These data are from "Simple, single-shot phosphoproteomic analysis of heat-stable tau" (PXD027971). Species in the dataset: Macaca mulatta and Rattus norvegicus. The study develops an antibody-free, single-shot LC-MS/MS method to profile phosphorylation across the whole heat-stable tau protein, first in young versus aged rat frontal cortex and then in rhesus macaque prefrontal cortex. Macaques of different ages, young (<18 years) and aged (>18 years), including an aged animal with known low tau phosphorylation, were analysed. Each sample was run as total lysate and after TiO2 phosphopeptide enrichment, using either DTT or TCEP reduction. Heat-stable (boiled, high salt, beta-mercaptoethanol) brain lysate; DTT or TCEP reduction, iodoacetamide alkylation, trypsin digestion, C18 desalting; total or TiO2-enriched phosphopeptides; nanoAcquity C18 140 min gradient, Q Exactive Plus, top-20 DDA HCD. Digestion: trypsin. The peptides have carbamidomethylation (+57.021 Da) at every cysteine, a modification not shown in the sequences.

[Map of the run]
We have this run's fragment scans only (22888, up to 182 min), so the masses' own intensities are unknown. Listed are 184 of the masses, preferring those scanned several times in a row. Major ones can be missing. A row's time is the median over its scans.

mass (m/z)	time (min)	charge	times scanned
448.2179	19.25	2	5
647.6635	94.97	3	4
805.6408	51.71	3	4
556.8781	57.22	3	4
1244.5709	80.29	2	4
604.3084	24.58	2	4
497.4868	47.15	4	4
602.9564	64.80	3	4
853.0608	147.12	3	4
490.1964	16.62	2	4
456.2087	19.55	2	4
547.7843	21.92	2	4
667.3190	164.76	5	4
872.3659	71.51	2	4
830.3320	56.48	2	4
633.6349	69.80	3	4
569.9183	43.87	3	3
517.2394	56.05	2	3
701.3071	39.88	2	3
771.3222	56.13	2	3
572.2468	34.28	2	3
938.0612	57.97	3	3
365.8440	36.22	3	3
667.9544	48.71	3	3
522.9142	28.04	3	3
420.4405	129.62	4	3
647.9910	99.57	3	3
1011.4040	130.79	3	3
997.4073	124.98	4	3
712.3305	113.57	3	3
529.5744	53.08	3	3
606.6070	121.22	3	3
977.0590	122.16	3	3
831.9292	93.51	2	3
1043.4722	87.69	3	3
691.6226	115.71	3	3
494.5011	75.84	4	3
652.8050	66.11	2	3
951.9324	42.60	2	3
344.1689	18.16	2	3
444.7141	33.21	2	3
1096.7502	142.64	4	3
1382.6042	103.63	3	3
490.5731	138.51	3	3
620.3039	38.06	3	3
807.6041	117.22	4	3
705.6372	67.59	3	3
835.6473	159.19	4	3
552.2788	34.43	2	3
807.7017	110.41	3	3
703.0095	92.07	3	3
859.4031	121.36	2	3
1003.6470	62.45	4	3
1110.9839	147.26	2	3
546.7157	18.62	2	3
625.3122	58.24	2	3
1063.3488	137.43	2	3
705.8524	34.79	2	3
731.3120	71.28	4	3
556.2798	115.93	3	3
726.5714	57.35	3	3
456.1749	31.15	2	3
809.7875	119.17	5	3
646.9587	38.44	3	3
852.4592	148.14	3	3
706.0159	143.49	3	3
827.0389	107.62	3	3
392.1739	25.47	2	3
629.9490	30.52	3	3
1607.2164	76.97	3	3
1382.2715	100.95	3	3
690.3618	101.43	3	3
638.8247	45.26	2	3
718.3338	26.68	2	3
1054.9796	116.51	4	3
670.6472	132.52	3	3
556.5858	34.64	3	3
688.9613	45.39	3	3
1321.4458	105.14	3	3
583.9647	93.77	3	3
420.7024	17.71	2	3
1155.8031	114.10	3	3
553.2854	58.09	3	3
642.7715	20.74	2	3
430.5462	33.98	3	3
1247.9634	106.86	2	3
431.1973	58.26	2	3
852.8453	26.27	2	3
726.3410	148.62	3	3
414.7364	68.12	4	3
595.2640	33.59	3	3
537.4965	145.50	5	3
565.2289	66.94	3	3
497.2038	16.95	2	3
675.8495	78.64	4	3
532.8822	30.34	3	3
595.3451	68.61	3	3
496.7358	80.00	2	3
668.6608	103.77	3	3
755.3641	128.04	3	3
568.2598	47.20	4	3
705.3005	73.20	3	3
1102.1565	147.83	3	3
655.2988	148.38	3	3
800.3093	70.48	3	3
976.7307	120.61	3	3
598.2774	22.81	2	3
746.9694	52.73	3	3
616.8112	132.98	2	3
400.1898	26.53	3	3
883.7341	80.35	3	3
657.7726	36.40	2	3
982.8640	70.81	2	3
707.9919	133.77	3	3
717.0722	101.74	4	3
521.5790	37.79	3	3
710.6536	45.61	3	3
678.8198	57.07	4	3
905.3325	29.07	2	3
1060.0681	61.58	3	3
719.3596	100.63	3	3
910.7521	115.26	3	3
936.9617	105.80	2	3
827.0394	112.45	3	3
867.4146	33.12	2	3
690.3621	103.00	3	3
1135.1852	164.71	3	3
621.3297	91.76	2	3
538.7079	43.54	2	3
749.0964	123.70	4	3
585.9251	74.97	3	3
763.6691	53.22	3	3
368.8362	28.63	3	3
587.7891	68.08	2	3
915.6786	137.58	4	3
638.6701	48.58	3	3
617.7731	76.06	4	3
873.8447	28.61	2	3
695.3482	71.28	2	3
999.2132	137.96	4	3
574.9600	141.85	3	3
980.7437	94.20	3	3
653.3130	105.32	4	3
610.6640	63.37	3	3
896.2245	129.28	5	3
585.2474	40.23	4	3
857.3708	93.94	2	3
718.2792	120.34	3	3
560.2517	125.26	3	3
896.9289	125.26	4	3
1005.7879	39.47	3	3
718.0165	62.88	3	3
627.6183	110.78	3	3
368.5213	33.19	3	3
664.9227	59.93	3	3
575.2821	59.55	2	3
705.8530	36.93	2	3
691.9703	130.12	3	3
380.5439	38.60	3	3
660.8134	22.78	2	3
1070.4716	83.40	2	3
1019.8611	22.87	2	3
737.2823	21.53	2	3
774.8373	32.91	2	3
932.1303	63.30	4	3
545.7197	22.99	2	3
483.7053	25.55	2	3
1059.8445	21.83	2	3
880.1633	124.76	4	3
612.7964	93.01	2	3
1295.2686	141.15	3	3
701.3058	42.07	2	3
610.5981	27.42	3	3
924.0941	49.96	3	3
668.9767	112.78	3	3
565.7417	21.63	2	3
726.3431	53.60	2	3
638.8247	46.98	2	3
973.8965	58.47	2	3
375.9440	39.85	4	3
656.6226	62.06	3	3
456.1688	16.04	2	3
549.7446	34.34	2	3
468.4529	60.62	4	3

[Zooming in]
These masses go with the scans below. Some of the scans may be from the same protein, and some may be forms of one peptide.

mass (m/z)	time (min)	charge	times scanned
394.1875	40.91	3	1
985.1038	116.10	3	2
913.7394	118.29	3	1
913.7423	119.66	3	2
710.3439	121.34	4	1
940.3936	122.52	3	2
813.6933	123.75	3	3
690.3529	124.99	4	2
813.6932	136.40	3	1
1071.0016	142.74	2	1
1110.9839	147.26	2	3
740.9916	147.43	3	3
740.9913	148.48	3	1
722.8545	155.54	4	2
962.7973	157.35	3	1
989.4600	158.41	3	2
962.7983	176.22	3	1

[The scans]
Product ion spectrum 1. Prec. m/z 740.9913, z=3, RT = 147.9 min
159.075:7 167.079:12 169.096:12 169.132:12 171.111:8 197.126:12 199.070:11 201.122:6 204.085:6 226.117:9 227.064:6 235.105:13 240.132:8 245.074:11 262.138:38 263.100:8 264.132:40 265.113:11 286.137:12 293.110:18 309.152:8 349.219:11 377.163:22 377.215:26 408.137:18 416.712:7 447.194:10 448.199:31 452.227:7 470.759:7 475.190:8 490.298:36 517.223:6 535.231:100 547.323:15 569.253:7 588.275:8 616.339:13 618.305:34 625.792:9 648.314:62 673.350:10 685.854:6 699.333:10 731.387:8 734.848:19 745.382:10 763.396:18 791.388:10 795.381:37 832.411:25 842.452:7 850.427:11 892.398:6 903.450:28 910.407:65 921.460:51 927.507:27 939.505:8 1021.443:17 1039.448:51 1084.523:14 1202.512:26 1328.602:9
Peptide candidates:
1. S(ph)PPLIGSESAYEDFLSADDK (99%)
Source protein: Microtubule-associated protein 1B (Map1b, P15205, Rattus norvegicus)
Peaks accounted for: y2 262.138, y3 377.163, y4 448.199, y5 535.231, y6 648.314, y7 795.381, y8 910.407, y9 1039.448, y10 1202.512, b4 475.190, b5 588.275, y5-H2O 517.223, y8-H2O 892.398, y8-NH3++ 447.194, y9-H2O 1021.443, b2-H3PO4 167.079, b3-H3PO4 264.132, b4-H3PO4 377.215, b5-H3PO4 490.298, b6-H3PO4 547.323, b8-H3PO4 763.396, b9-H3PO4 850.427, b10-H3PO4 921.460, b11-H3PO4 1084.523, internal SA 159.075, internal IG 171.111, internal LS 201.122, internal ED-H2O 227.064, internal AY 235.105, internal ED 245.074, internal DF 263.100, internal YE-CO 265.113, internal YE 293.110, internal YED 408.137

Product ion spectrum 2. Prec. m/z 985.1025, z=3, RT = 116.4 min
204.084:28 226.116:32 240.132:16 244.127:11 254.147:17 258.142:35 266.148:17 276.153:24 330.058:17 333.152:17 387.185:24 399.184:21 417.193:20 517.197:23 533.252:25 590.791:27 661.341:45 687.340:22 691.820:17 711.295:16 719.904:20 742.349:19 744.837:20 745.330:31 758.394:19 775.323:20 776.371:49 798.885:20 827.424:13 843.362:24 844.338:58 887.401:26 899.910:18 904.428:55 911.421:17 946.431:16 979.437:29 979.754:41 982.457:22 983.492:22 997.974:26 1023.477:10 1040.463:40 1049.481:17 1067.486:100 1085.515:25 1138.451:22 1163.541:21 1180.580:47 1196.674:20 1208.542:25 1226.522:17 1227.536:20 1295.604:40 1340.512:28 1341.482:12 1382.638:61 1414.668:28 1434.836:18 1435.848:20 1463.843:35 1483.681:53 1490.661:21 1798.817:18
Peptide candidates:
1. QGFSDKES(ph)PVSDLTSDLYQDKQEEK (85%)
2. QGFS(ph)DKESPVSDLTSDLYQDKQEEK (10%)
The doubt is over which residue is modified.
Source protein: Microtubule-associated protein 1B (Map1b, P15205, Rattus norvegicus)
Peaks accounted for (best match): y2 276.153, y4 533.252, y5 661.341, y6 776.371, y7 904.428, y8 1067.486, y9 1180.580, y9++ 590.791, y10 1295.604, y11 1382.638, y11++ 691.820, y12 1483.681, y12++ 742.349, y13++ 798.885, y15 1798.817, y15++ 899.910, y17++ 997.974, b3 333.152, y2-H2O 258.142, y3-H2O 387.185, y7-NH3 887.401, y8-H2O 1049.481, y9-NH3 1163.541, b5-H2O 517.197, b7-NH3 775.323, b19-H3PO4++ 1040.463, internal DK 244.127, internal PVSD 399.184, internal SDLT 417.193

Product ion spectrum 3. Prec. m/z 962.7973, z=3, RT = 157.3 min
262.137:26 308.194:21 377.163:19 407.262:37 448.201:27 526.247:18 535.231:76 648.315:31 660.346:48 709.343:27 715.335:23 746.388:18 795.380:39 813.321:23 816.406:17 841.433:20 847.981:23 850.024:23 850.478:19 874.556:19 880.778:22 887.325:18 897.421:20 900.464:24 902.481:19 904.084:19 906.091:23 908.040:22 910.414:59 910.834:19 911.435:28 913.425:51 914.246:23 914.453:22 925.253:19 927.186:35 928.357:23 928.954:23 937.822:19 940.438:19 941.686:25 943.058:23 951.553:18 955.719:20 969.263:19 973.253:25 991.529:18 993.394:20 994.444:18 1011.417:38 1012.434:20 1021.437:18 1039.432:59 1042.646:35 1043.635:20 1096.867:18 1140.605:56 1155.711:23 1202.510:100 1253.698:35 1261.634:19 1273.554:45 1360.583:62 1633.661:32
Against scan 1, this peptide measures about 665.42 Da heavier. Shared peaks include scan 1's y2, y3, y4, y5, y6, y7, y8 and y10. Shifted by that mass: scan 1's b4 to 1140.605 (b10 here), b5 to 1253.698 (b11 here).
Peptide candidates:
1. VLS(ph)PLRSPPLIGSESAYEDFLSADDK (80%)
2. VLSPLRS(ph)PPLIGSESAYEDFLSADDK (20%)
The doubt is over which residue is modified.
Source protein: Microtubule-associated protein 1B (Map1b, P15205, Rattus norvegicus)
Peaks accounted for (best match): y2 262.137, y3 377.163, y4 448.201, y5 535.231, y6 648.315, y7 795.380, y8 910.414, y10 1202.510, y11 1273.554, y12 1360.583, y15 1633.661, b6 746.388, b10 1140.605, b11 1253.698, y9-H2O 1021.437, b7-NH3 816.406, b10-H3PO4 1042.646, b11-H3PO4 1155.711, internal PPL 308.194

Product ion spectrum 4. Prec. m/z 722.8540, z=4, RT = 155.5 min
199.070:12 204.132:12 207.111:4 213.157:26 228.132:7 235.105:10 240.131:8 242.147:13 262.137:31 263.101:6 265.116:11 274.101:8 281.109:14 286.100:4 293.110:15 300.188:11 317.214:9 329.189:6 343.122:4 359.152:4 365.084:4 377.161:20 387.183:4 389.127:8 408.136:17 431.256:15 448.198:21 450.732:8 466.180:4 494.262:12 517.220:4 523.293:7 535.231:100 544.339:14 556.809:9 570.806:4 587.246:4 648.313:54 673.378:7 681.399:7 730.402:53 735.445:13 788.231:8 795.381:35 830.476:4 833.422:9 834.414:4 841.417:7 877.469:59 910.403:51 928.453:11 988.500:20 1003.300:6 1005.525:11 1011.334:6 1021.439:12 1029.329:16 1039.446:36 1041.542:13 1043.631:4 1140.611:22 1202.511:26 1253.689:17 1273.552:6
Peptide candidates:
1. VLSPLRS(ph)PPLIGSESAYEDFLSADDK via the M+2 peak (90%)
2. VLS(ph)PLRSPPLIGSESAYEDFLSADDK via the M+2 peak (5%)
The doubt is over which residue is modified.
Source protein: Microtubule-associated protein 1B (Map1b, P15205, Rattus norvegicus)
Peaks accounted for (best match): y2 262.137, y3 377.161, y4 448.198, y5 535.231, y6 648.313, y7 795.381, y8 910.403, y9 1039.446, y10 1202.511, y11 1273.552, b2 213.157, b3 300.188, b7 833.422, b10 1140.611, b10++ 570.806, b11 1253.689, y3-H2O 359.152, y5-H2O 517.220, y9-H2O 1021.439, b7-H3PO4 735.445, b16-NH3++ 834.414, internal AY-CO 207.111, internal AY 235.105, internal DF 263.101, internal YE-CO 265.116, internal GSE 274.101, internal YE 293.110, internal IGSE 387.183, internal SADD 389.127, internal YED 408.136

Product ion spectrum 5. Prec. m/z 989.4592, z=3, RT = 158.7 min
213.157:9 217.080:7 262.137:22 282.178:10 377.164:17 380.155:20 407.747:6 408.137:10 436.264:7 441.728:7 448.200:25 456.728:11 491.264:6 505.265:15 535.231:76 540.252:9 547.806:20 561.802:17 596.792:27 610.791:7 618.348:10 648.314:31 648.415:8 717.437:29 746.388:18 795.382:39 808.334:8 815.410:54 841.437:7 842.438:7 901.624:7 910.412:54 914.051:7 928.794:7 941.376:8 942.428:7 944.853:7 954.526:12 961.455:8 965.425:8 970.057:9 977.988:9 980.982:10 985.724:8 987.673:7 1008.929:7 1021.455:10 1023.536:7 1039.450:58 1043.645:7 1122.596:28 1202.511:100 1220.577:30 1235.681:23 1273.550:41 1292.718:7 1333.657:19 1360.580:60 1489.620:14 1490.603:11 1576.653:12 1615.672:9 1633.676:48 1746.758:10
Compared with scan 1, this peptide measures about 745.40 Da heavier. Recurring here: that scan's y3, y4, y5, y6, y7, y8, y9 and y10. Moved by the same mass: that scan's b4 to 1220.577 (b10 here), b5 to 1333.657 (b11 here).
Peptide candidates:
1. VLS(ph)PLRS(ph)PPLIGSESAYEDFLSADDK (99%)
Source protein: Microtubule-associated protein 1B (Map1b, P15205, Rattus norvegicus)
Peaks accounted for: y2 262.137, y3 377.164, y4 448.200, y5 535.231, y6 648.314, y7 795.382, y8 910.412, y9 1039.450, y10 1202.511, y11 1273.550, y12 1360.580, y13 1489.620, y14 1576.653, y15 1633.676, y16 1746.758, b2 213.157, b3 380.155, b6 746.388, b10 1220.577, b10++ 610.791, b11 1333.657, y15-H2O 1615.672, y15-H2O++ 808.334, b3-H3PO4 282.178, b6-H3PO4 648.415, b7-H3PO4 815.410, b9-H3PO4++ 505.265, b10-H3PO4 1122.596, b10-H3PO4++ 561.802, b11-H3PO4 1235.681, b11-H3PO4++ 618.348, internal SE 217.080, internal YED 408.137

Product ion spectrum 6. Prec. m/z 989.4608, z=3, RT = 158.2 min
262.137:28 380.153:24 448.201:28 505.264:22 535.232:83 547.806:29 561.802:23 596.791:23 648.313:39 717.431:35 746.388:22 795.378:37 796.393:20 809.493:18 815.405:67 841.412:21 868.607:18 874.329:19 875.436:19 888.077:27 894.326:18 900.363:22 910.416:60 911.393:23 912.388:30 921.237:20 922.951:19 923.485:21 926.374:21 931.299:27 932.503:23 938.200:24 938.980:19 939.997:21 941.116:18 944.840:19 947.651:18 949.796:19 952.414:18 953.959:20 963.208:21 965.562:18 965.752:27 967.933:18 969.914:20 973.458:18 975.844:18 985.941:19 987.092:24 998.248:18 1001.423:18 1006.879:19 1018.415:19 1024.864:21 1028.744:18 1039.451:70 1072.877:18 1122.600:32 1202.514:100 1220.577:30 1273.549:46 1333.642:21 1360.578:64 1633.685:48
Same precursor as scan 5. The peaks in common include that scan's y6, y7, y8, y9, y10, y11, y12 and y15.
Peptide candidates:
1. VLS(ph)PLRS(ph)PPLIGSESAYEDFLSADDK (90%)
Source protein: Microtubule-associated protein 1B (Map1b, P15205, Rattus norvegicus)
Peaks accounted for: y2 262.137, y4 448.201, y5 535.232, y6 648.313, y7 795.378, y8 910.416, y9 1039.451, y10 1202.514, y11 1273.549, y12 1360.578, y15 1633.685, b3 380.153, b6 746.388, b10 1220.577, b11 1333.642, b7-H3PO4 815.405, b9-H3PO4++ 505.264, b10-H3PO4 1122.600, b10-H3PO4++ 561.802

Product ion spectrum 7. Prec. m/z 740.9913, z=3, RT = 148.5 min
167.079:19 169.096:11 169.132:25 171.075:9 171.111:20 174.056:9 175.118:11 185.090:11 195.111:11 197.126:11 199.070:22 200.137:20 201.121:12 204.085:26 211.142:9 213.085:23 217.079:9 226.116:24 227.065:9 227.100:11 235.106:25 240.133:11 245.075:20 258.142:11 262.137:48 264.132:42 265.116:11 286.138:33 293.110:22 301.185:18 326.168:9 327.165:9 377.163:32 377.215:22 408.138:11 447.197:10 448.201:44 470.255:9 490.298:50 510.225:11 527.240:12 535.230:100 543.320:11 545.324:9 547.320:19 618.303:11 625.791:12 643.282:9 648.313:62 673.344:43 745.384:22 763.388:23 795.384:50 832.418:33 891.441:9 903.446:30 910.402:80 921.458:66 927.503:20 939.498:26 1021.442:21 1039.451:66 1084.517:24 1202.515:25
Same precursor as scan 1. Shared peaks include that scan's y3, y4, y5, y6, y7, y8, y9 and y10.
Peptide candidates:
1. S(ph)PPLIGSESAYEDFLSADDK (98%)
Source protein: Microtubule-associated protein 1B (Map1b, P15205, Rattus norvegicus)
Peaks accounted for: y2 262.137, y3 377.163, y4 448.201, y5 535.230, y6 648.313, y7 795.384, y8 910.402, y9 1039.451, y10 1202.515, y8-NH3++ 447.197, y9-H2O 1021.442, b2-H3PO4 167.079, b3-H3PO4 264.132, b4-H3PO4 377.215, b5-H3PO4 490.298, b6-H3PO4 547.320, b8-H3PO4 763.388, b10-H3PO4 921.458, b11-H3PO4 1084.517, internal IG 171.111, internal PP 195.111, internal SE-H2O 199.070, internal LS 201.121, internal PL 211.142, internal SE 217.079, internal ED-H2O 227.065, internal AY 235.106, internal IGS-H2O 240.133, internal ED 245.075, internal IGS 258.142, internal YE-CO 265.116, internal YE 293.110, internal YED 408.138

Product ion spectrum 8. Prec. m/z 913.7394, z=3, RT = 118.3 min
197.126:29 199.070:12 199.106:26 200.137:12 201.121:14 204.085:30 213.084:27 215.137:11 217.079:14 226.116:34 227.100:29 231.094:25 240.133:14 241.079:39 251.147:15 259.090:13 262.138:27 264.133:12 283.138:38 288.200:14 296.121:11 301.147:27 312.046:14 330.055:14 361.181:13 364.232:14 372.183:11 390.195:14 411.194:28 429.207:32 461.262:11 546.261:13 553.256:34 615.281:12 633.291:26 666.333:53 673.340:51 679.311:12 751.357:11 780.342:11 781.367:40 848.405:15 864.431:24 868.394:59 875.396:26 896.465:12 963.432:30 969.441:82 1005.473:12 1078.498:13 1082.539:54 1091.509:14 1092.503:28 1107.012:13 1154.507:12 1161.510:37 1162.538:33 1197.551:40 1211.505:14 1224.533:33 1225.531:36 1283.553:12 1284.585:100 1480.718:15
Peptide candidates:
1. N(deam)GKQGFSDKES(ph)PVSDLTSDLYQDK (90%)
Source protein: Microtubule-associated protein 1B (Map1b, P15205, Rattus norvegicus)
Peaks accounted for: y2 262.138, y3 390.195, y4 553.256, y5 666.333, y6 781.367, y7 868.394, y8 969.441, y9 1082.539, y10 1197.551, y11 1284.585, y13 1480.718, y23+++ 875.396, b3 301.147, b4 429.207, b6 633.291, b9 963.432, b10 1092.503, y3-H2O 372.183, y19-H3PO4++ 1078.498, y20-H3PO4++ 1107.012, y21-NH3++ 1211.505, b3-H2O 283.138, b4-H2O 411.194, b6-H2O 615.281, b11-H3PO4 1161.510, b13-H3PO4++ 679.311, b15-H3PO4++ 780.342, internal PV 197.126, internal LT 215.137

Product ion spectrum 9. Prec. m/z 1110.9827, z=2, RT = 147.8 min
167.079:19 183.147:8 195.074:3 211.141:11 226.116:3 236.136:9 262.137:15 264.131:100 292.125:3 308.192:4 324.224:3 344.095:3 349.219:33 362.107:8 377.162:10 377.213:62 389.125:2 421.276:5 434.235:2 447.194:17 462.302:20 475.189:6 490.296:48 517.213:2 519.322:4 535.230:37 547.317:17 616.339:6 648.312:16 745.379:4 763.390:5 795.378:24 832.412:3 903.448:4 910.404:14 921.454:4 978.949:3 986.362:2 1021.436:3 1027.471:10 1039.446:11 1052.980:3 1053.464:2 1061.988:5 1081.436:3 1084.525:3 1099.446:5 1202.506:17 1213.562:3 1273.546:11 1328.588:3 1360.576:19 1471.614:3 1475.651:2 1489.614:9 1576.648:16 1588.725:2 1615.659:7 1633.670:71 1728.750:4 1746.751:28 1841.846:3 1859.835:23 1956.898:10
Same neutral mass as scan 1, at another charge and at about the same time. Shared peaks include scan 1's y2, y3, y5, y6, y7, y8, y9 and y10.
Peptide candidates:
1. S(ph)PPLIGSESAYEDFLSADDK (99%)
Source protein: Microtubule-associated protein 1B (Map1b, P15205, Rattus norvegicus)
Peaks accounted for: y2 262.137, y3 377.162, y5 535.230, y6 648.312, y7 795.378, y8 910.404, y9 1039.446, y10 1202.506, y11 1273.546, y12 1360.576, y13 1489.614, y14 1576.648, y15 1633.670, y16 1746.751, y17 1859.835, y18 1956.898, y18++ 978.949, y19++ 1027.471, b3 362.107, b4 475.189, y9-H2O 1021.436, y13-H2O 1471.614, y15-H2O 1615.659, y16-H2O 1728.750, b2-H3PO4 167.079, b3-H3PO4 264.131, b3-H2O 344.095, b4-H3PO4 377.213, b5-H3PO4 490.296, b6-H3PO4 547.317, b8-H3PO4 763.390, b10-H3PO4 921.454, b11-H3PO4 1084.525, b12-H3PO4 1213.562, b13-H3PO4 1328.588, b14-H3PO4 1475.651, b15-H3PO4 1588.725, a4 447.194, p-H3PO4++ 1061.988, internal PL-CO 183.147, internal PL 211.141, internal PPL 308.192, internal PLI 324.224, internal SADD 389.125, internal PPLI 421.276

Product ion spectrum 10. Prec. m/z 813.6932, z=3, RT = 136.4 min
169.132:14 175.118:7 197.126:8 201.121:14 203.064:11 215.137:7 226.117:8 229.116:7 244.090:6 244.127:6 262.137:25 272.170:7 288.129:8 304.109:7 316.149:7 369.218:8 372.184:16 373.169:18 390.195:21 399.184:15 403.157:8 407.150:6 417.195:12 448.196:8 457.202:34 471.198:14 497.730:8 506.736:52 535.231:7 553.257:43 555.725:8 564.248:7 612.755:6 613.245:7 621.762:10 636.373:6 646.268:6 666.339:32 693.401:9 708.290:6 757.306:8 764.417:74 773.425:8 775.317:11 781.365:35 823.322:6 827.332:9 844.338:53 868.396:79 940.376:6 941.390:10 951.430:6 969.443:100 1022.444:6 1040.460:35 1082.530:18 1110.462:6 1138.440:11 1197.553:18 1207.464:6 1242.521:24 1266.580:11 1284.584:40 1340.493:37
Relative to scan 2, the neutral mass is about 514.23 Da lighter. Shifted by that mass: scan 2's y6 to 262.137 (y2 here), y7 to 390.195 (y3 here), y8 to 553.257 (y4 here), y9 to 666.339 (y5 here), y10 to 781.365 (y6 here).
Peptide candidates:
1. QGFSDKES(ph)PVSDLTSDLYQDK (99%)
Source protein: Microtubule-associated protein 1B (Map1b, P15205, Rattus norvegicus)
Peaks accounted for: y2 262.137, y3 390.195, y4 553.257, y5 666.339, y6 781.365, y7 868.396, y8 969.443, y9 1082.530, y10 1197.553, y11 1284.584, y2-H2O 244.127, y3-H2O 372.184, y3-NH3 373.169, y8-H2O 951.430, y11-H2O 1266.580, b4-NH3 403.157, b7-NH3 775.317, b10-NH3 1138.440, b12-NH3 1340.493, b19-H3PO4++ 1040.460, internal PV-CO 169.132, internal PV 197.126, internal DL-CO 201.121, internal SD 203.064, internal LT 215.137, internal DL 229.116, internal QD 244.090, internal TSD 304.109, internal SDL 316.149, internal PVSD 399.184, internal YQD 407.150, internal SDLT 417.195

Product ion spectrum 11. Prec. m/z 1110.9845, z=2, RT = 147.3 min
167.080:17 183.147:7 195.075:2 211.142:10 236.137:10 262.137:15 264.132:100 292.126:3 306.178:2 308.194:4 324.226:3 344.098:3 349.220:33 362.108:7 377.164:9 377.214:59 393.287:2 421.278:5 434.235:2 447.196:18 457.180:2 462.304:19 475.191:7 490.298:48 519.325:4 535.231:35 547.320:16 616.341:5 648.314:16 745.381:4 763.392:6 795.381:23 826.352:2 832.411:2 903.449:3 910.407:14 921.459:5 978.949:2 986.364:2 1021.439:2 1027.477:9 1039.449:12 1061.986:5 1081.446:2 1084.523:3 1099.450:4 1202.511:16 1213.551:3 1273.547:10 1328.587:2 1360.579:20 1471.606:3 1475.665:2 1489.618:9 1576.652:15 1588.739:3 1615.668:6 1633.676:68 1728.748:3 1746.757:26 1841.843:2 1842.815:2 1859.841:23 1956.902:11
The same neutral mass as scan 1, in a different charge state. Shared peaks include that scan's y2, y3, y5, y6, y7, y8, y9 and y10.
Peptide candidates:
1. S(ph)PPLIGSESAYEDFLSADDK (99%)
Source protein: Microtubule-associated protein 1B (Map1b, P15205, Rattus norvegicus)
Peaks accounted for: y2 262.137, y3 377.164, y5 535.231, y6 648.314, y7 795.381, y8 910.407, y9 1039.449, y10 1202.511, y11 1273.547, y12 1360.579, y13 1489.618, y14 1576.652, y15 1633.676, y16 1746.757, y17 1859.841, y18 1956.902, y18++ 978.949, y19++ 1027.477, b3 362.108, b4 475.191, y9-H2O 1021.439, y13-H2O 1471.606, y15-H2O 1615.668, y16-H2O 1728.748, y17-H2O 1841.843, y17-NH3 1842.815, b2-H3PO4 167.080, b3-H3PO4 264.132, b3-H2O 344.098, b4-H3PO4 377.214, b4-H2O 457.180, b5-H3PO4 490.298, b6-H3PO4 547.320, b8-H3PO4 763.392, b10-H3PO4 921.459, b11-H3PO4 1084.523, b13-H3PO4 1328.587, b14-H3PO4 1475.665, b15-H3PO4 1588.739, a4 447.196, p-H3PO4++ 1061.986, internal PL-CO 183.147, internal PL 211.142, internal PPL 308.194, internal PLI 324.226, internal PPLI 421.278

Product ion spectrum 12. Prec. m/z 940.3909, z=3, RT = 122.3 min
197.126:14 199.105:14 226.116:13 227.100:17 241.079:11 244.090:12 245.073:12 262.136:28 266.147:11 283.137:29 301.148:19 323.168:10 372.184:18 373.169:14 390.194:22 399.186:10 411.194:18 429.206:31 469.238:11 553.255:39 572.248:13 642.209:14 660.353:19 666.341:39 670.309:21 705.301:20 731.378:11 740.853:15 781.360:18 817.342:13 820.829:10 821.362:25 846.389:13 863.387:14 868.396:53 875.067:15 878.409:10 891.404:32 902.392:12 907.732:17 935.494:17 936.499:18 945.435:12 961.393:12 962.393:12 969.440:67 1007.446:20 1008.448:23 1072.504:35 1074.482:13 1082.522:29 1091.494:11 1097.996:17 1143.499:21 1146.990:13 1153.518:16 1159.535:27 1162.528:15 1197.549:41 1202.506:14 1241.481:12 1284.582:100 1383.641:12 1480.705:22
Relative to scan 8, this peptide measures about 79.95 Da heavier. The peaks in common include scan 8's y5, y6, y7, y8, y9, y10, y11 and y13.
Peptide candidates:
1. N(deam)GKQGFS(ph)DKES(ph)PVSDLTSDLYQDK (90%)
Source protein: Microtubule-associated protein 1B (Map1b, P15205, Rattus norvegicus)
Peaks accounted for: y2 262.136, y3 390.194, y4 553.255, y5 666.341, y6 781.360, y7 868.396, y8 969.440, y9 1082.522, y10 1197.549, y11 1284.582, y12 1383.641, y13 1480.705, y13++ 740.853, b3 301.148, b4 429.206, y3-H2O 372.184, y3-NH3 373.169, y20-H3PO4++ 1146.990, b3-H2O 283.137, b4-H2O 411.194, b8-H3PO4 817.342, b9-H3PO4 945.435, b10-H3PO4 1074.482, b11-H3PO4 1241.481, p-H3PO4+++ 907.732, internal PV 197.126, internal QD 244.090, internal PVSD 399.186

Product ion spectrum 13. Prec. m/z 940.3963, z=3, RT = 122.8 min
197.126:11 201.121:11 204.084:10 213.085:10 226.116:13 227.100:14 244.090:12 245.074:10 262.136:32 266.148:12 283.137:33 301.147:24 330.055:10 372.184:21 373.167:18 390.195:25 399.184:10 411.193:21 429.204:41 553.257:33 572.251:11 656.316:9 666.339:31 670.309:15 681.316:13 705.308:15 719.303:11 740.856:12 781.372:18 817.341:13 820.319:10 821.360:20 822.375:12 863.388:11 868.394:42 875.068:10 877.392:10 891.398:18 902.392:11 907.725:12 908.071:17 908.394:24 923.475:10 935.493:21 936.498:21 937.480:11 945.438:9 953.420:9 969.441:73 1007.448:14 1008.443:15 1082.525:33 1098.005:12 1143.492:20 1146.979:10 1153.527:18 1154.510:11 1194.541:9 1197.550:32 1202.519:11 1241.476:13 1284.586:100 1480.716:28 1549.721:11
Same precursor as scan 12. The peaks in common include that scan's y6, y7, y8, y9, y10, y11, y13 and y13++.
Peptide candidates:
1. N(deam)GKQGFS(ph)DKES(ph)PVSDLTSDLYQDK (90%)
Source protein: Microtubule-associated protein 1B (Map1b, P15205, Rattus norvegicus)
Peaks accounted for: y2 262.136, y3 390.195, y4 553.257, y5 666.339, y6 781.372, y7 868.394, y8 969.441, y9 1082.525, y10 1197.550, y11 1284.586, y13 1480.716, y13++ 740.856, b3 301.147, b4 429.204, y3-H2O 372.184, y3-NH3 373.167, y14-H3PO4 1549.721, y20-H3PO4++ 1146.979, b3-H2O 283.137, b4-H2O 411.193, b8-H3PO4 817.341, b9-H3PO4 945.438, b11-H3PO4 1241.476, b13-H3PO4++ 719.303, b15-H3PO4++ 820.319, p-H3PO4+++ 907.725, internal PV 197.126, internal QD 244.090, internal PVSD 399.184

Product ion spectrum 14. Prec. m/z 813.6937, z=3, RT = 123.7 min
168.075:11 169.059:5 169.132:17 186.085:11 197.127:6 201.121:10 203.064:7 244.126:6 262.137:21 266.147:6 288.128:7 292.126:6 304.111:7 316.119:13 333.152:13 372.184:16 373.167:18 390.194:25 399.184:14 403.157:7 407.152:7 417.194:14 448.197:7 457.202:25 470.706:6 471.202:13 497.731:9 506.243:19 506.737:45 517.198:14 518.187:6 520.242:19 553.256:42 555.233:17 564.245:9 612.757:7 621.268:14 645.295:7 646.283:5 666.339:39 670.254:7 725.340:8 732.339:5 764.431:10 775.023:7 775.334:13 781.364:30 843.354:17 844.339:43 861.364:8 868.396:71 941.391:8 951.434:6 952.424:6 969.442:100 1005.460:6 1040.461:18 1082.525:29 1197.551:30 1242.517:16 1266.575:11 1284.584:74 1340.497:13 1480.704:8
The same precursor as scan 10, but 13 min earlier. Shared peaks include that scan's y4, y5, y6, y7, y8, y9, y10 and y11.
Peptide candidates:
1. QGFSDKES(ph)PVSDLTSDLYQDK (98%)
Source protein: Microtubule-associated protein 1B (Map1b, P15205, Rattus norvegicus)
Peaks accounted for: y2 262.137, y3 390.194, y4 553.256, y5 666.339, y6 781.364, y7 868.396, y8 969.442, y9 1082.525, y10 1197.551, y11 1284.584, y13 1480.704, b2 186.085, b3 333.152, y2-H2O 244.126, y3-H2O 372.184, y3-NH3 373.167, y8-H2O 951.434, y8-NH3 952.424, y11-H2O 1266.575, y13-NH3++ 732.339, b2-H2O 168.075, b2-NH3 169.059, b4-NH3 403.157, b5-H2O 517.198, b5-NH3 518.187, b6-H2O 645.295, b6-NH3 646.283, b8-H3PO4 861.364, b12-NH3 1340.497, b12-H2O++ 670.254, b19-H3PO4++ 1040.461, internal PV-CO 169.132, internal PV 197.127, internal SD 203.064, internal YQ 292.126, internal TSD 304.111, internal PVSD 399.184, internal YQD 407.152, internal SDLT 417.194

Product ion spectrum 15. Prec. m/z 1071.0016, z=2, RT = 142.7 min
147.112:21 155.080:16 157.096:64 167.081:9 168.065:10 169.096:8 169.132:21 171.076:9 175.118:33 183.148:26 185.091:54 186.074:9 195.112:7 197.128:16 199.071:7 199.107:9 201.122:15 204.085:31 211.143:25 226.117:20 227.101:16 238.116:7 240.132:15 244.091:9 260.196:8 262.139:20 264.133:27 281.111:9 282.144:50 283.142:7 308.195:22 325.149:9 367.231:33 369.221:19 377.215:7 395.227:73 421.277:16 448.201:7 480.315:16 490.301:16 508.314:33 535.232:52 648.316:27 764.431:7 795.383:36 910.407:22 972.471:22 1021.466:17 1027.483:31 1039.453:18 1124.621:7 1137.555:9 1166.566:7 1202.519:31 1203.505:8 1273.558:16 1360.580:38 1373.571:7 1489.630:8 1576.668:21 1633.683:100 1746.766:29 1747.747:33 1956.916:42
Compared with scan 9, the neutral mass is about 79.96 Da lighter. Recurring here: that scan's y11, y12, y13, y14, y15, y16, y18 and y19++. Moved by the same mass: that scan's b3 to 282.144, b4 to 395.227.
Peptide candidates:
1. SPPLIGSESAYEDFLSADDK (99%)
Source protein: Microtubule-associated protein 1B (Map1b, P15205, Rattus norvegicus)
Peaks accounted for: y1 147.112, y2 262.139, y4 448.201, y5 535.232, y6 648.316, y7 795.383, y8 910.407, y9 1039.453, y10 1202.519, y11 1273.558, y12 1360.580, y13 1489.630, y14 1576.668, y15 1633.683, y16 1746.766, y18 1956.916, y19++ 1027.483, b2 185.091, b3 282.144, b4 395.227, b5 508.314, b2-H2O 167.081, b3-H2O 264.133, b4-H2O 377.215, b5-H2O 490.301, a2 157.096, a4 367.231, a5 480.315, internal PL-CO 183.148, internal PP 195.112, internal LS 201.122, internal PL 211.143, internal PPL 308.195, internal PPLI 421.277

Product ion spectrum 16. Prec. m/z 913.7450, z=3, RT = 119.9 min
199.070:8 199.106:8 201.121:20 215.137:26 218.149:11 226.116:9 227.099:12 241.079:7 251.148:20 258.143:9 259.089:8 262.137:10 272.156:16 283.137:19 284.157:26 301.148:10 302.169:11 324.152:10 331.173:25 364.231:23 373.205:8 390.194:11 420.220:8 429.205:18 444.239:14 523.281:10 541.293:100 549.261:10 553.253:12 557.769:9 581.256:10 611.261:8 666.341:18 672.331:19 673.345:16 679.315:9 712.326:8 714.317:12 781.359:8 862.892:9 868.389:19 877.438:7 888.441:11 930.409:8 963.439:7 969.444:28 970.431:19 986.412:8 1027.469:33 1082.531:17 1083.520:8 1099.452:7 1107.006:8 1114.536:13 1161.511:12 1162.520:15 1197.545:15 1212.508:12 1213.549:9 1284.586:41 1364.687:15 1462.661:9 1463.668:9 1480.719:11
Same precursor as scan 8, but 2 min later. A modification may sit on another residue here, which would move the fragments between the two sites. Recurring here: scan 8's y5, y6, y7, y8, y9, y10, y11 and y13.
Peptide candidates:
1. N(deam)GKQGFS(ph)DKESPVSDLTSDLYQDK (90%)
Source protein: Microtubule-associated protein 1B (Map1b, P15205, Rattus norvegicus)
Peaks accounted for: y2 262.137, y3 390.194, y4 553.253, y5 666.341, y6 781.359, y7 868.389, y8 969.444, y9 1082.531, y10 1197.545, y11 1284.586, y13 1480.719, b3 301.148, b4 429.205, y13-NH3 1463.668, y20-H3PO4++ 1107.006, b3-H2O 283.137, b11-H3PO4 1161.511, b11-H3PO4++ 581.256, b13-H3PO4++ 679.315, internal SPV 284.157, internal LTS 302.169, b11-H3PO4 isotope 1162.520

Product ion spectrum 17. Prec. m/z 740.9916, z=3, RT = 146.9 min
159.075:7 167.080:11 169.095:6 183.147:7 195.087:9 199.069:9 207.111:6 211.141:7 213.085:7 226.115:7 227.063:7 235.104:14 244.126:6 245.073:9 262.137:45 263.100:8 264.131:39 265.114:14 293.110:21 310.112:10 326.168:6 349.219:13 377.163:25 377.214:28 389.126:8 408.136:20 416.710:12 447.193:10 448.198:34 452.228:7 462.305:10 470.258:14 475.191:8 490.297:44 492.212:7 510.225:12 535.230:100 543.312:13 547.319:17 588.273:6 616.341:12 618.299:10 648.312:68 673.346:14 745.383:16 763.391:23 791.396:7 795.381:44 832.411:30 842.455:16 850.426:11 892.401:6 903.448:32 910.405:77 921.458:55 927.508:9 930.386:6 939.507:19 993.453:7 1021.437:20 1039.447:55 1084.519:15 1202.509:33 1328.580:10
The same precursor as scan 1. Shared peaks include scan 1's y3, y4, y5, y6, y7, y8, y9 and y10.
Peptide candidates:
1. S(ph)PPLIGSESAYEDFLSADDK (99%)
Source protein: Microtubule-associated protein 1B (Map1b, P15205, Rattus norvegicus)
Peaks accounted for: y2 262.137, y3 377.163, y4 448.198, y5 535.230, y6 648.312, y7 795.381, y8 910.405, y9 1039.447, y10 1202.509, b4 475.191, b5 588.273, y2-H2O 244.126, y8-H2O 892.401, y8-NH3++ 447.193, y9-H2O 1021.437, b2-H3PO4 167.080, b3-H3PO4 264.131, b4-H3PO4 377.214, b5-H3PO4 490.297, b6-H3PO4 547.319, b8-H3PO4 763.391, b9-H3PO4 850.426, b9-H2O 930.386, b10-H3PO4 921.458, b11-H3PO4 1084.519, b13-H3PO4 1328.580, internal SA 159.075, internal PL-CO 183.147, internal AY-CO 207.111, internal PL 211.141, internal ED-H2O 227.063, internal AY 235.104, internal ED 245.073, internal DF 263.100, internal YE-CO 265.114, internal YE 293.110, internal SADD 389.126, internal YED 408.136

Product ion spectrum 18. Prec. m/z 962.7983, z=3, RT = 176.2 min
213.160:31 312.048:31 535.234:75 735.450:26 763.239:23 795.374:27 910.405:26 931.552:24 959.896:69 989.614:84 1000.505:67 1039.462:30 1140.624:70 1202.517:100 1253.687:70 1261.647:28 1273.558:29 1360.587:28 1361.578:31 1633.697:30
Peptide candidates:
1. VLS(ph)PLRSPPLIGSESAYEDFLSADDK (45%)
2. VLSPLRS(ph)PPLIGSESAYEDFLSADDK (45%)
The doubt is over which residue is modified.
Source protein: Microtubule-associated protein 1B (Map1b, P15205, Rattus norvegicus)
Peaks accounted for (best match): y5 535.234, y7 795.374, y8 910.405, y9 1039.462, y10 1202.517, y11 1273.558, y12 1360.587, y15 1633.697, b2 213.160, b10 1140.624, b11 1253.687, b7-H3PO4 735.450

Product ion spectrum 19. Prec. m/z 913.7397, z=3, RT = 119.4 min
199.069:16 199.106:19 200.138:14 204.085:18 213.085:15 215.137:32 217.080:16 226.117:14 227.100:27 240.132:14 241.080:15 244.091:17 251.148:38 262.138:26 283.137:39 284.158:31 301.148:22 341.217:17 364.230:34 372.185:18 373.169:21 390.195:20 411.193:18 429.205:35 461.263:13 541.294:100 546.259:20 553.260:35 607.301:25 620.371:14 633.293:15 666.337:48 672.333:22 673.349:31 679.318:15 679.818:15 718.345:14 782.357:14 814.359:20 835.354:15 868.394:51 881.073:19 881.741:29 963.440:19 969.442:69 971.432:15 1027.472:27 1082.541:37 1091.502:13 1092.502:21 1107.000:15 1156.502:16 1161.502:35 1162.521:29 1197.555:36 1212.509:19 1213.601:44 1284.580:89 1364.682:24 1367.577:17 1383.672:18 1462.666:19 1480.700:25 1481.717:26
Same precursor as scan 8. The peaks in common include scan 8's y4, y5, y7, y8, y9, y10, y11 and y13.
Peptide candidates:
1. N(deam)GKQGFSDKES(ph)PVSDLTSDLYQDK (90%)
Source protein: Microtubule-associated protein 1B (Map1b, P15205, Rattus norvegicus)
Peaks accounted for: y2 262.138, y3 390.195, y4 553.260, y5 666.337, y7 868.394, y8 969.442, y9 1082.541, y10 1197.555, y11 1284.580, y12 1383.672, y13 1480.700, b3 301.148, b4 429.205, b6 633.293, b8 835.354, b9 963.440, b10 1092.502, y3-H2O 372.185, y3-NH3 373.169, y13-H2O 1462.666, y20-H3PO4++ 1107.000, b3-H2O 283.137, b4-H2O 411.193, b11-H3PO4 1161.502, b13-H3PO4++ 679.318, p-H3PO4+++ 881.073, internal LT 215.137, internal QD 244.091, internal PVS 284.158, b13-H3PO4++ isotope 679.818

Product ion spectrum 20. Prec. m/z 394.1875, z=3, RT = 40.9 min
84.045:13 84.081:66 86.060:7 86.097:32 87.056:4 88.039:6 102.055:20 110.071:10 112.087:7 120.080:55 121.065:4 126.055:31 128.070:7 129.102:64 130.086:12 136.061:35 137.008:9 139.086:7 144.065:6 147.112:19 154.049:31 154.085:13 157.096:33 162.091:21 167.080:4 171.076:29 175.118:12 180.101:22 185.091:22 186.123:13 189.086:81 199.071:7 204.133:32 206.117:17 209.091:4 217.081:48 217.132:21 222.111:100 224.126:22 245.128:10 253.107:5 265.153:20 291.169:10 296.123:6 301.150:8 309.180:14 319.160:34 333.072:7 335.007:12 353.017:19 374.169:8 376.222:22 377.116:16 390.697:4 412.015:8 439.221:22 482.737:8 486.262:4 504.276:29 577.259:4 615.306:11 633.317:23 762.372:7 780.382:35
Peptide candidates:
1. SESPFEGKN(deam)GK (99%)
Source protein: Microtubule-associated protein 1B (Map1b, P15205, Rattus norvegicus)
Peaks accounted for: y1 147.112, y2 204.133, y3 319.160, y5 504.276, y6 633.317, y7 780.382, y7++ 390.697, y8++ 439.221, y9++ 482.737, b2 217.081, y1-H2O 129.102, y1-NH3 130.086, y2-H2O 186.123, y3-H2O 301.150, y6-H2O 615.306, y7-H2O 762.372, b2-H2O 199.071, a2 189.086, internal PFE 374.169, imm. E-H2O 84.045, imm. K-NH3 84.081, imm. E 102.055, imm. F 120.080

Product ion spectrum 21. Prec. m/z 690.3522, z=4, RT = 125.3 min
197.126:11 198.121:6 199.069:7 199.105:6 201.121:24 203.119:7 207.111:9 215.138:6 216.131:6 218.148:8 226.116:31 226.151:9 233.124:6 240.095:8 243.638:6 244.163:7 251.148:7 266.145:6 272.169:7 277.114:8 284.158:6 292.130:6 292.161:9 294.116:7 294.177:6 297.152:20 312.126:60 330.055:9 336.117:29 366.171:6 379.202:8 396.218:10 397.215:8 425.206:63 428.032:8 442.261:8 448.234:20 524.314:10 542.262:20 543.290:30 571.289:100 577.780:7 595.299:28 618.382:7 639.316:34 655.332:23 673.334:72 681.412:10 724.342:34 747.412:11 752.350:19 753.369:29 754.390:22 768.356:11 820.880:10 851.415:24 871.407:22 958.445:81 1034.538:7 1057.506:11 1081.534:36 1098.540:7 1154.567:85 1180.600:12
Peptide candidates:
1. SSHLPTEVTEKPQAVPVSFEFTEAK (99%)
Source protein: Microtubule-associated protein 1B (Map1b, P15205, Rattus norvegicus)
Peaks accounted for: y2 218.148, y4 448.234, y5 595.299, y6 724.342, y7 871.407, y8 958.445, y9 1057.506, y10 1154.567, y10++ 577.780, b3 312.126, b4 425.206, b7 752.350, b8 851.415, b14++ 753.369, y2-NH3 201.121, b3-H2O 294.116, a4 397.215, internal VP 197.126, internal PQ-CO 198.121, internal PT 199.105, internal PQ 226.116, internal KP 226.151, internal HL 251.148, internal PVS-H2O 266.145, internal FE 277.114, internal PVS 284.158, internal PQA 297.152, internal PQAV 396.218

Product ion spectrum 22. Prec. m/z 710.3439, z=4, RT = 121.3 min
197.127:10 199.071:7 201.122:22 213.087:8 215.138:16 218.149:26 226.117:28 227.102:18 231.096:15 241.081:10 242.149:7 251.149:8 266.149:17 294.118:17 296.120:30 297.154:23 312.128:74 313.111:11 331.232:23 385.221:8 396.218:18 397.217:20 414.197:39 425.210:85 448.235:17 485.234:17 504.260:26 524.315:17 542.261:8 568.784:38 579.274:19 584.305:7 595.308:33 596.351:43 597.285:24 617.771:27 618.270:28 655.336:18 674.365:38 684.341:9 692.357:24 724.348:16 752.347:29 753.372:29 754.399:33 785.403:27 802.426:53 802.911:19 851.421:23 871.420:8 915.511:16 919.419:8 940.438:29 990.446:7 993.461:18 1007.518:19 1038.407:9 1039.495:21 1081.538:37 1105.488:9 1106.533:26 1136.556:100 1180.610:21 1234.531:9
Compared with scan 21, the neutral mass is about 79.97 Da heavier. The peaks in common include that scan's b7, b8, b14++, y2, y4, y5, y6 and y7. Shifted by that mass, divided by the ion's charge: scan 21's y8 to 1038.407, y10 to 1234.531, y10++ to 617.771.
Peptide candidates:
1. SSHLPTEVTEKPQAVPVS(ph)FEFTEAK (99%)
Source protein: Microtubule-associated protein 1B (Map1b, P15205, Rattus norvegicus)
Peaks accounted for: y2 218.149, y4 448.235, y5 595.308, y6 724.348, y7 871.420, y8 1038.407, y10 1234.531, y10++ 617.771, b3 312.128, b4 425.210, b7 752.347, b8 851.421, b14++ 753.372, b15++ 802.911, y2-NH3 201.122, y8-H3PO4 940.438, y9-H3PO4 1039.495, y10-H3PO4 1136.556, y10-H3PO4++ 568.784, b3-H2O 294.118, b5-H2O 504.260, a4 397.217, internal VP 197.127, internal TE-H2O 213.087, internal PQ 226.117, internal TE 231.096, internal HL 251.149, internal PQA 297.154, internal PQAV 396.218, y10++ isotope 618.270

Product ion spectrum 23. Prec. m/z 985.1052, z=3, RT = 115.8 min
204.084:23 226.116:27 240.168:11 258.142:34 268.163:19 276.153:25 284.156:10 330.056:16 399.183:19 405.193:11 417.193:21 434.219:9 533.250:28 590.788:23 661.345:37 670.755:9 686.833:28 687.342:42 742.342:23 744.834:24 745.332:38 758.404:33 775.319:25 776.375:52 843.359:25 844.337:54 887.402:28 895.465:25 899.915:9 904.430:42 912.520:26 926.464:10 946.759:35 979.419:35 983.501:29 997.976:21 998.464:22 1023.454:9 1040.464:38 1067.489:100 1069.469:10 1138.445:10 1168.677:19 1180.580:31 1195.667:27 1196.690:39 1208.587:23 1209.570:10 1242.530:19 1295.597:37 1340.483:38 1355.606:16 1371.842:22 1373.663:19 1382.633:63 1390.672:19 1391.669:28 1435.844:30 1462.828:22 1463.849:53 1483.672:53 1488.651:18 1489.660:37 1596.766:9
The same precursor as scan 2. The peaks in common include scan 2's y9, y9++, y10, y11, y12, y12++, y15++ and y17++.
Peptide candidates:
1. QGFSDKES(ph)PVSDLTSDLYQDKQEEK (90%)
2. QGFS(ph)DKESPVSDLTSDLYQDKQEEK (5%)
The doubt is over which residue is modified.
Source protein: Microtubule-associated protein 1B (Map1b, P15205, Rattus norvegicus)
Peaks accounted for (best match): y2 276.153, y3 405.193, y4 533.250, y5 661.345, y6 776.375, y7 904.430, y8 1067.489, y9 1180.580, y9++ 590.788, y10 1295.597, y11 1382.633, y12 1483.672, y12++ 742.342, y13 1596.766, y15++ 899.915, y17++ 997.976, y2-H2O 258.142, y7-NH3 887.402, b7-NH3 775.319, b10-NH3 1138.445, b12-NH3 1340.483, b12-NH3++ 670.755, b19-H3PO4++ 1040.464, p-NH3+++ 979.419, internal PVS 284.156, internal PVSD 399.183, internal SDLT 417.193

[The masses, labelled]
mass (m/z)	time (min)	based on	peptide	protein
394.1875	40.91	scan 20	SESPFEGKN(deam)GK	Map1b
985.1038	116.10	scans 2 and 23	QGFSDKES(ph)PVSDLTSDLYQDKQEEK (site uncertain)	Map1b
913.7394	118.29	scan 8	N(deam)GKQGFSDKES(ph)PVSDLTSDLYQDK	Map1b
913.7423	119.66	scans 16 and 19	N(deam)GKQGFSDKES(ph)PVSDLTSDLYQDK	Map1b
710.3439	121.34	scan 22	SSHLPTEVTEKPQAVPVS(ph)FEFTEAK	Map1b
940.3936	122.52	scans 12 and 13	N(deam)GKQGFS(ph)DKES(ph)PVSDLTSDLYQDK	Map1b
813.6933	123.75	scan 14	QGFSDKES(ph)PVSDLTSDLYQDK	Map1b
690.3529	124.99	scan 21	SSHLPTEVTEKPQAVPVSFEFTEAK	Map1b
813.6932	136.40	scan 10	QGFSDKES(ph)PVSDLTSDLYQDK	Map1b
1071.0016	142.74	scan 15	SPPLIGSESAYEDFLSADDK	Map1b
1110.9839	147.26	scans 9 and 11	S(ph)PPLIGSESAYEDFLSADDK	Map1b
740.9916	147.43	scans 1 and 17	S(ph)PPLIGSESAYEDFLSADDK	Map1b
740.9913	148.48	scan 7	S(ph)PPLIGSESAYEDFLSADDK	Map1b
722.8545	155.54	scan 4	VLSPLRS(ph)PPLIGSESAYEDFLSADDK via the M+2 peak (site uncertain)	Map1b
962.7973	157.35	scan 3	VLS(ph)PLRSPPLIGSESAYEDFLSADDK (site uncertain)	Map1b
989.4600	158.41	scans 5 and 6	VLS(ph)PLRS(ph)PPLIGSESAYEDFLSADDK	Map1b
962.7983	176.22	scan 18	VLS(ph)PLRSPPLIGSESAYEDFLSADDK (site uncertain)	Map1b

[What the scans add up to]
- Scans 1, 2, 3, 4, 5, 6, 7, 8, 9, 10, 11, 12, 13, 14, 15, 16, 17, 18, 19, 20, 21, 22 and 23: 7 peptides of Microtubule-associated protein 1B (Map1b, P15205, Rattus norvegicus). These scans cover residues 1338-1362, 1387-1412 and 1418-1453 of its 2461 residues.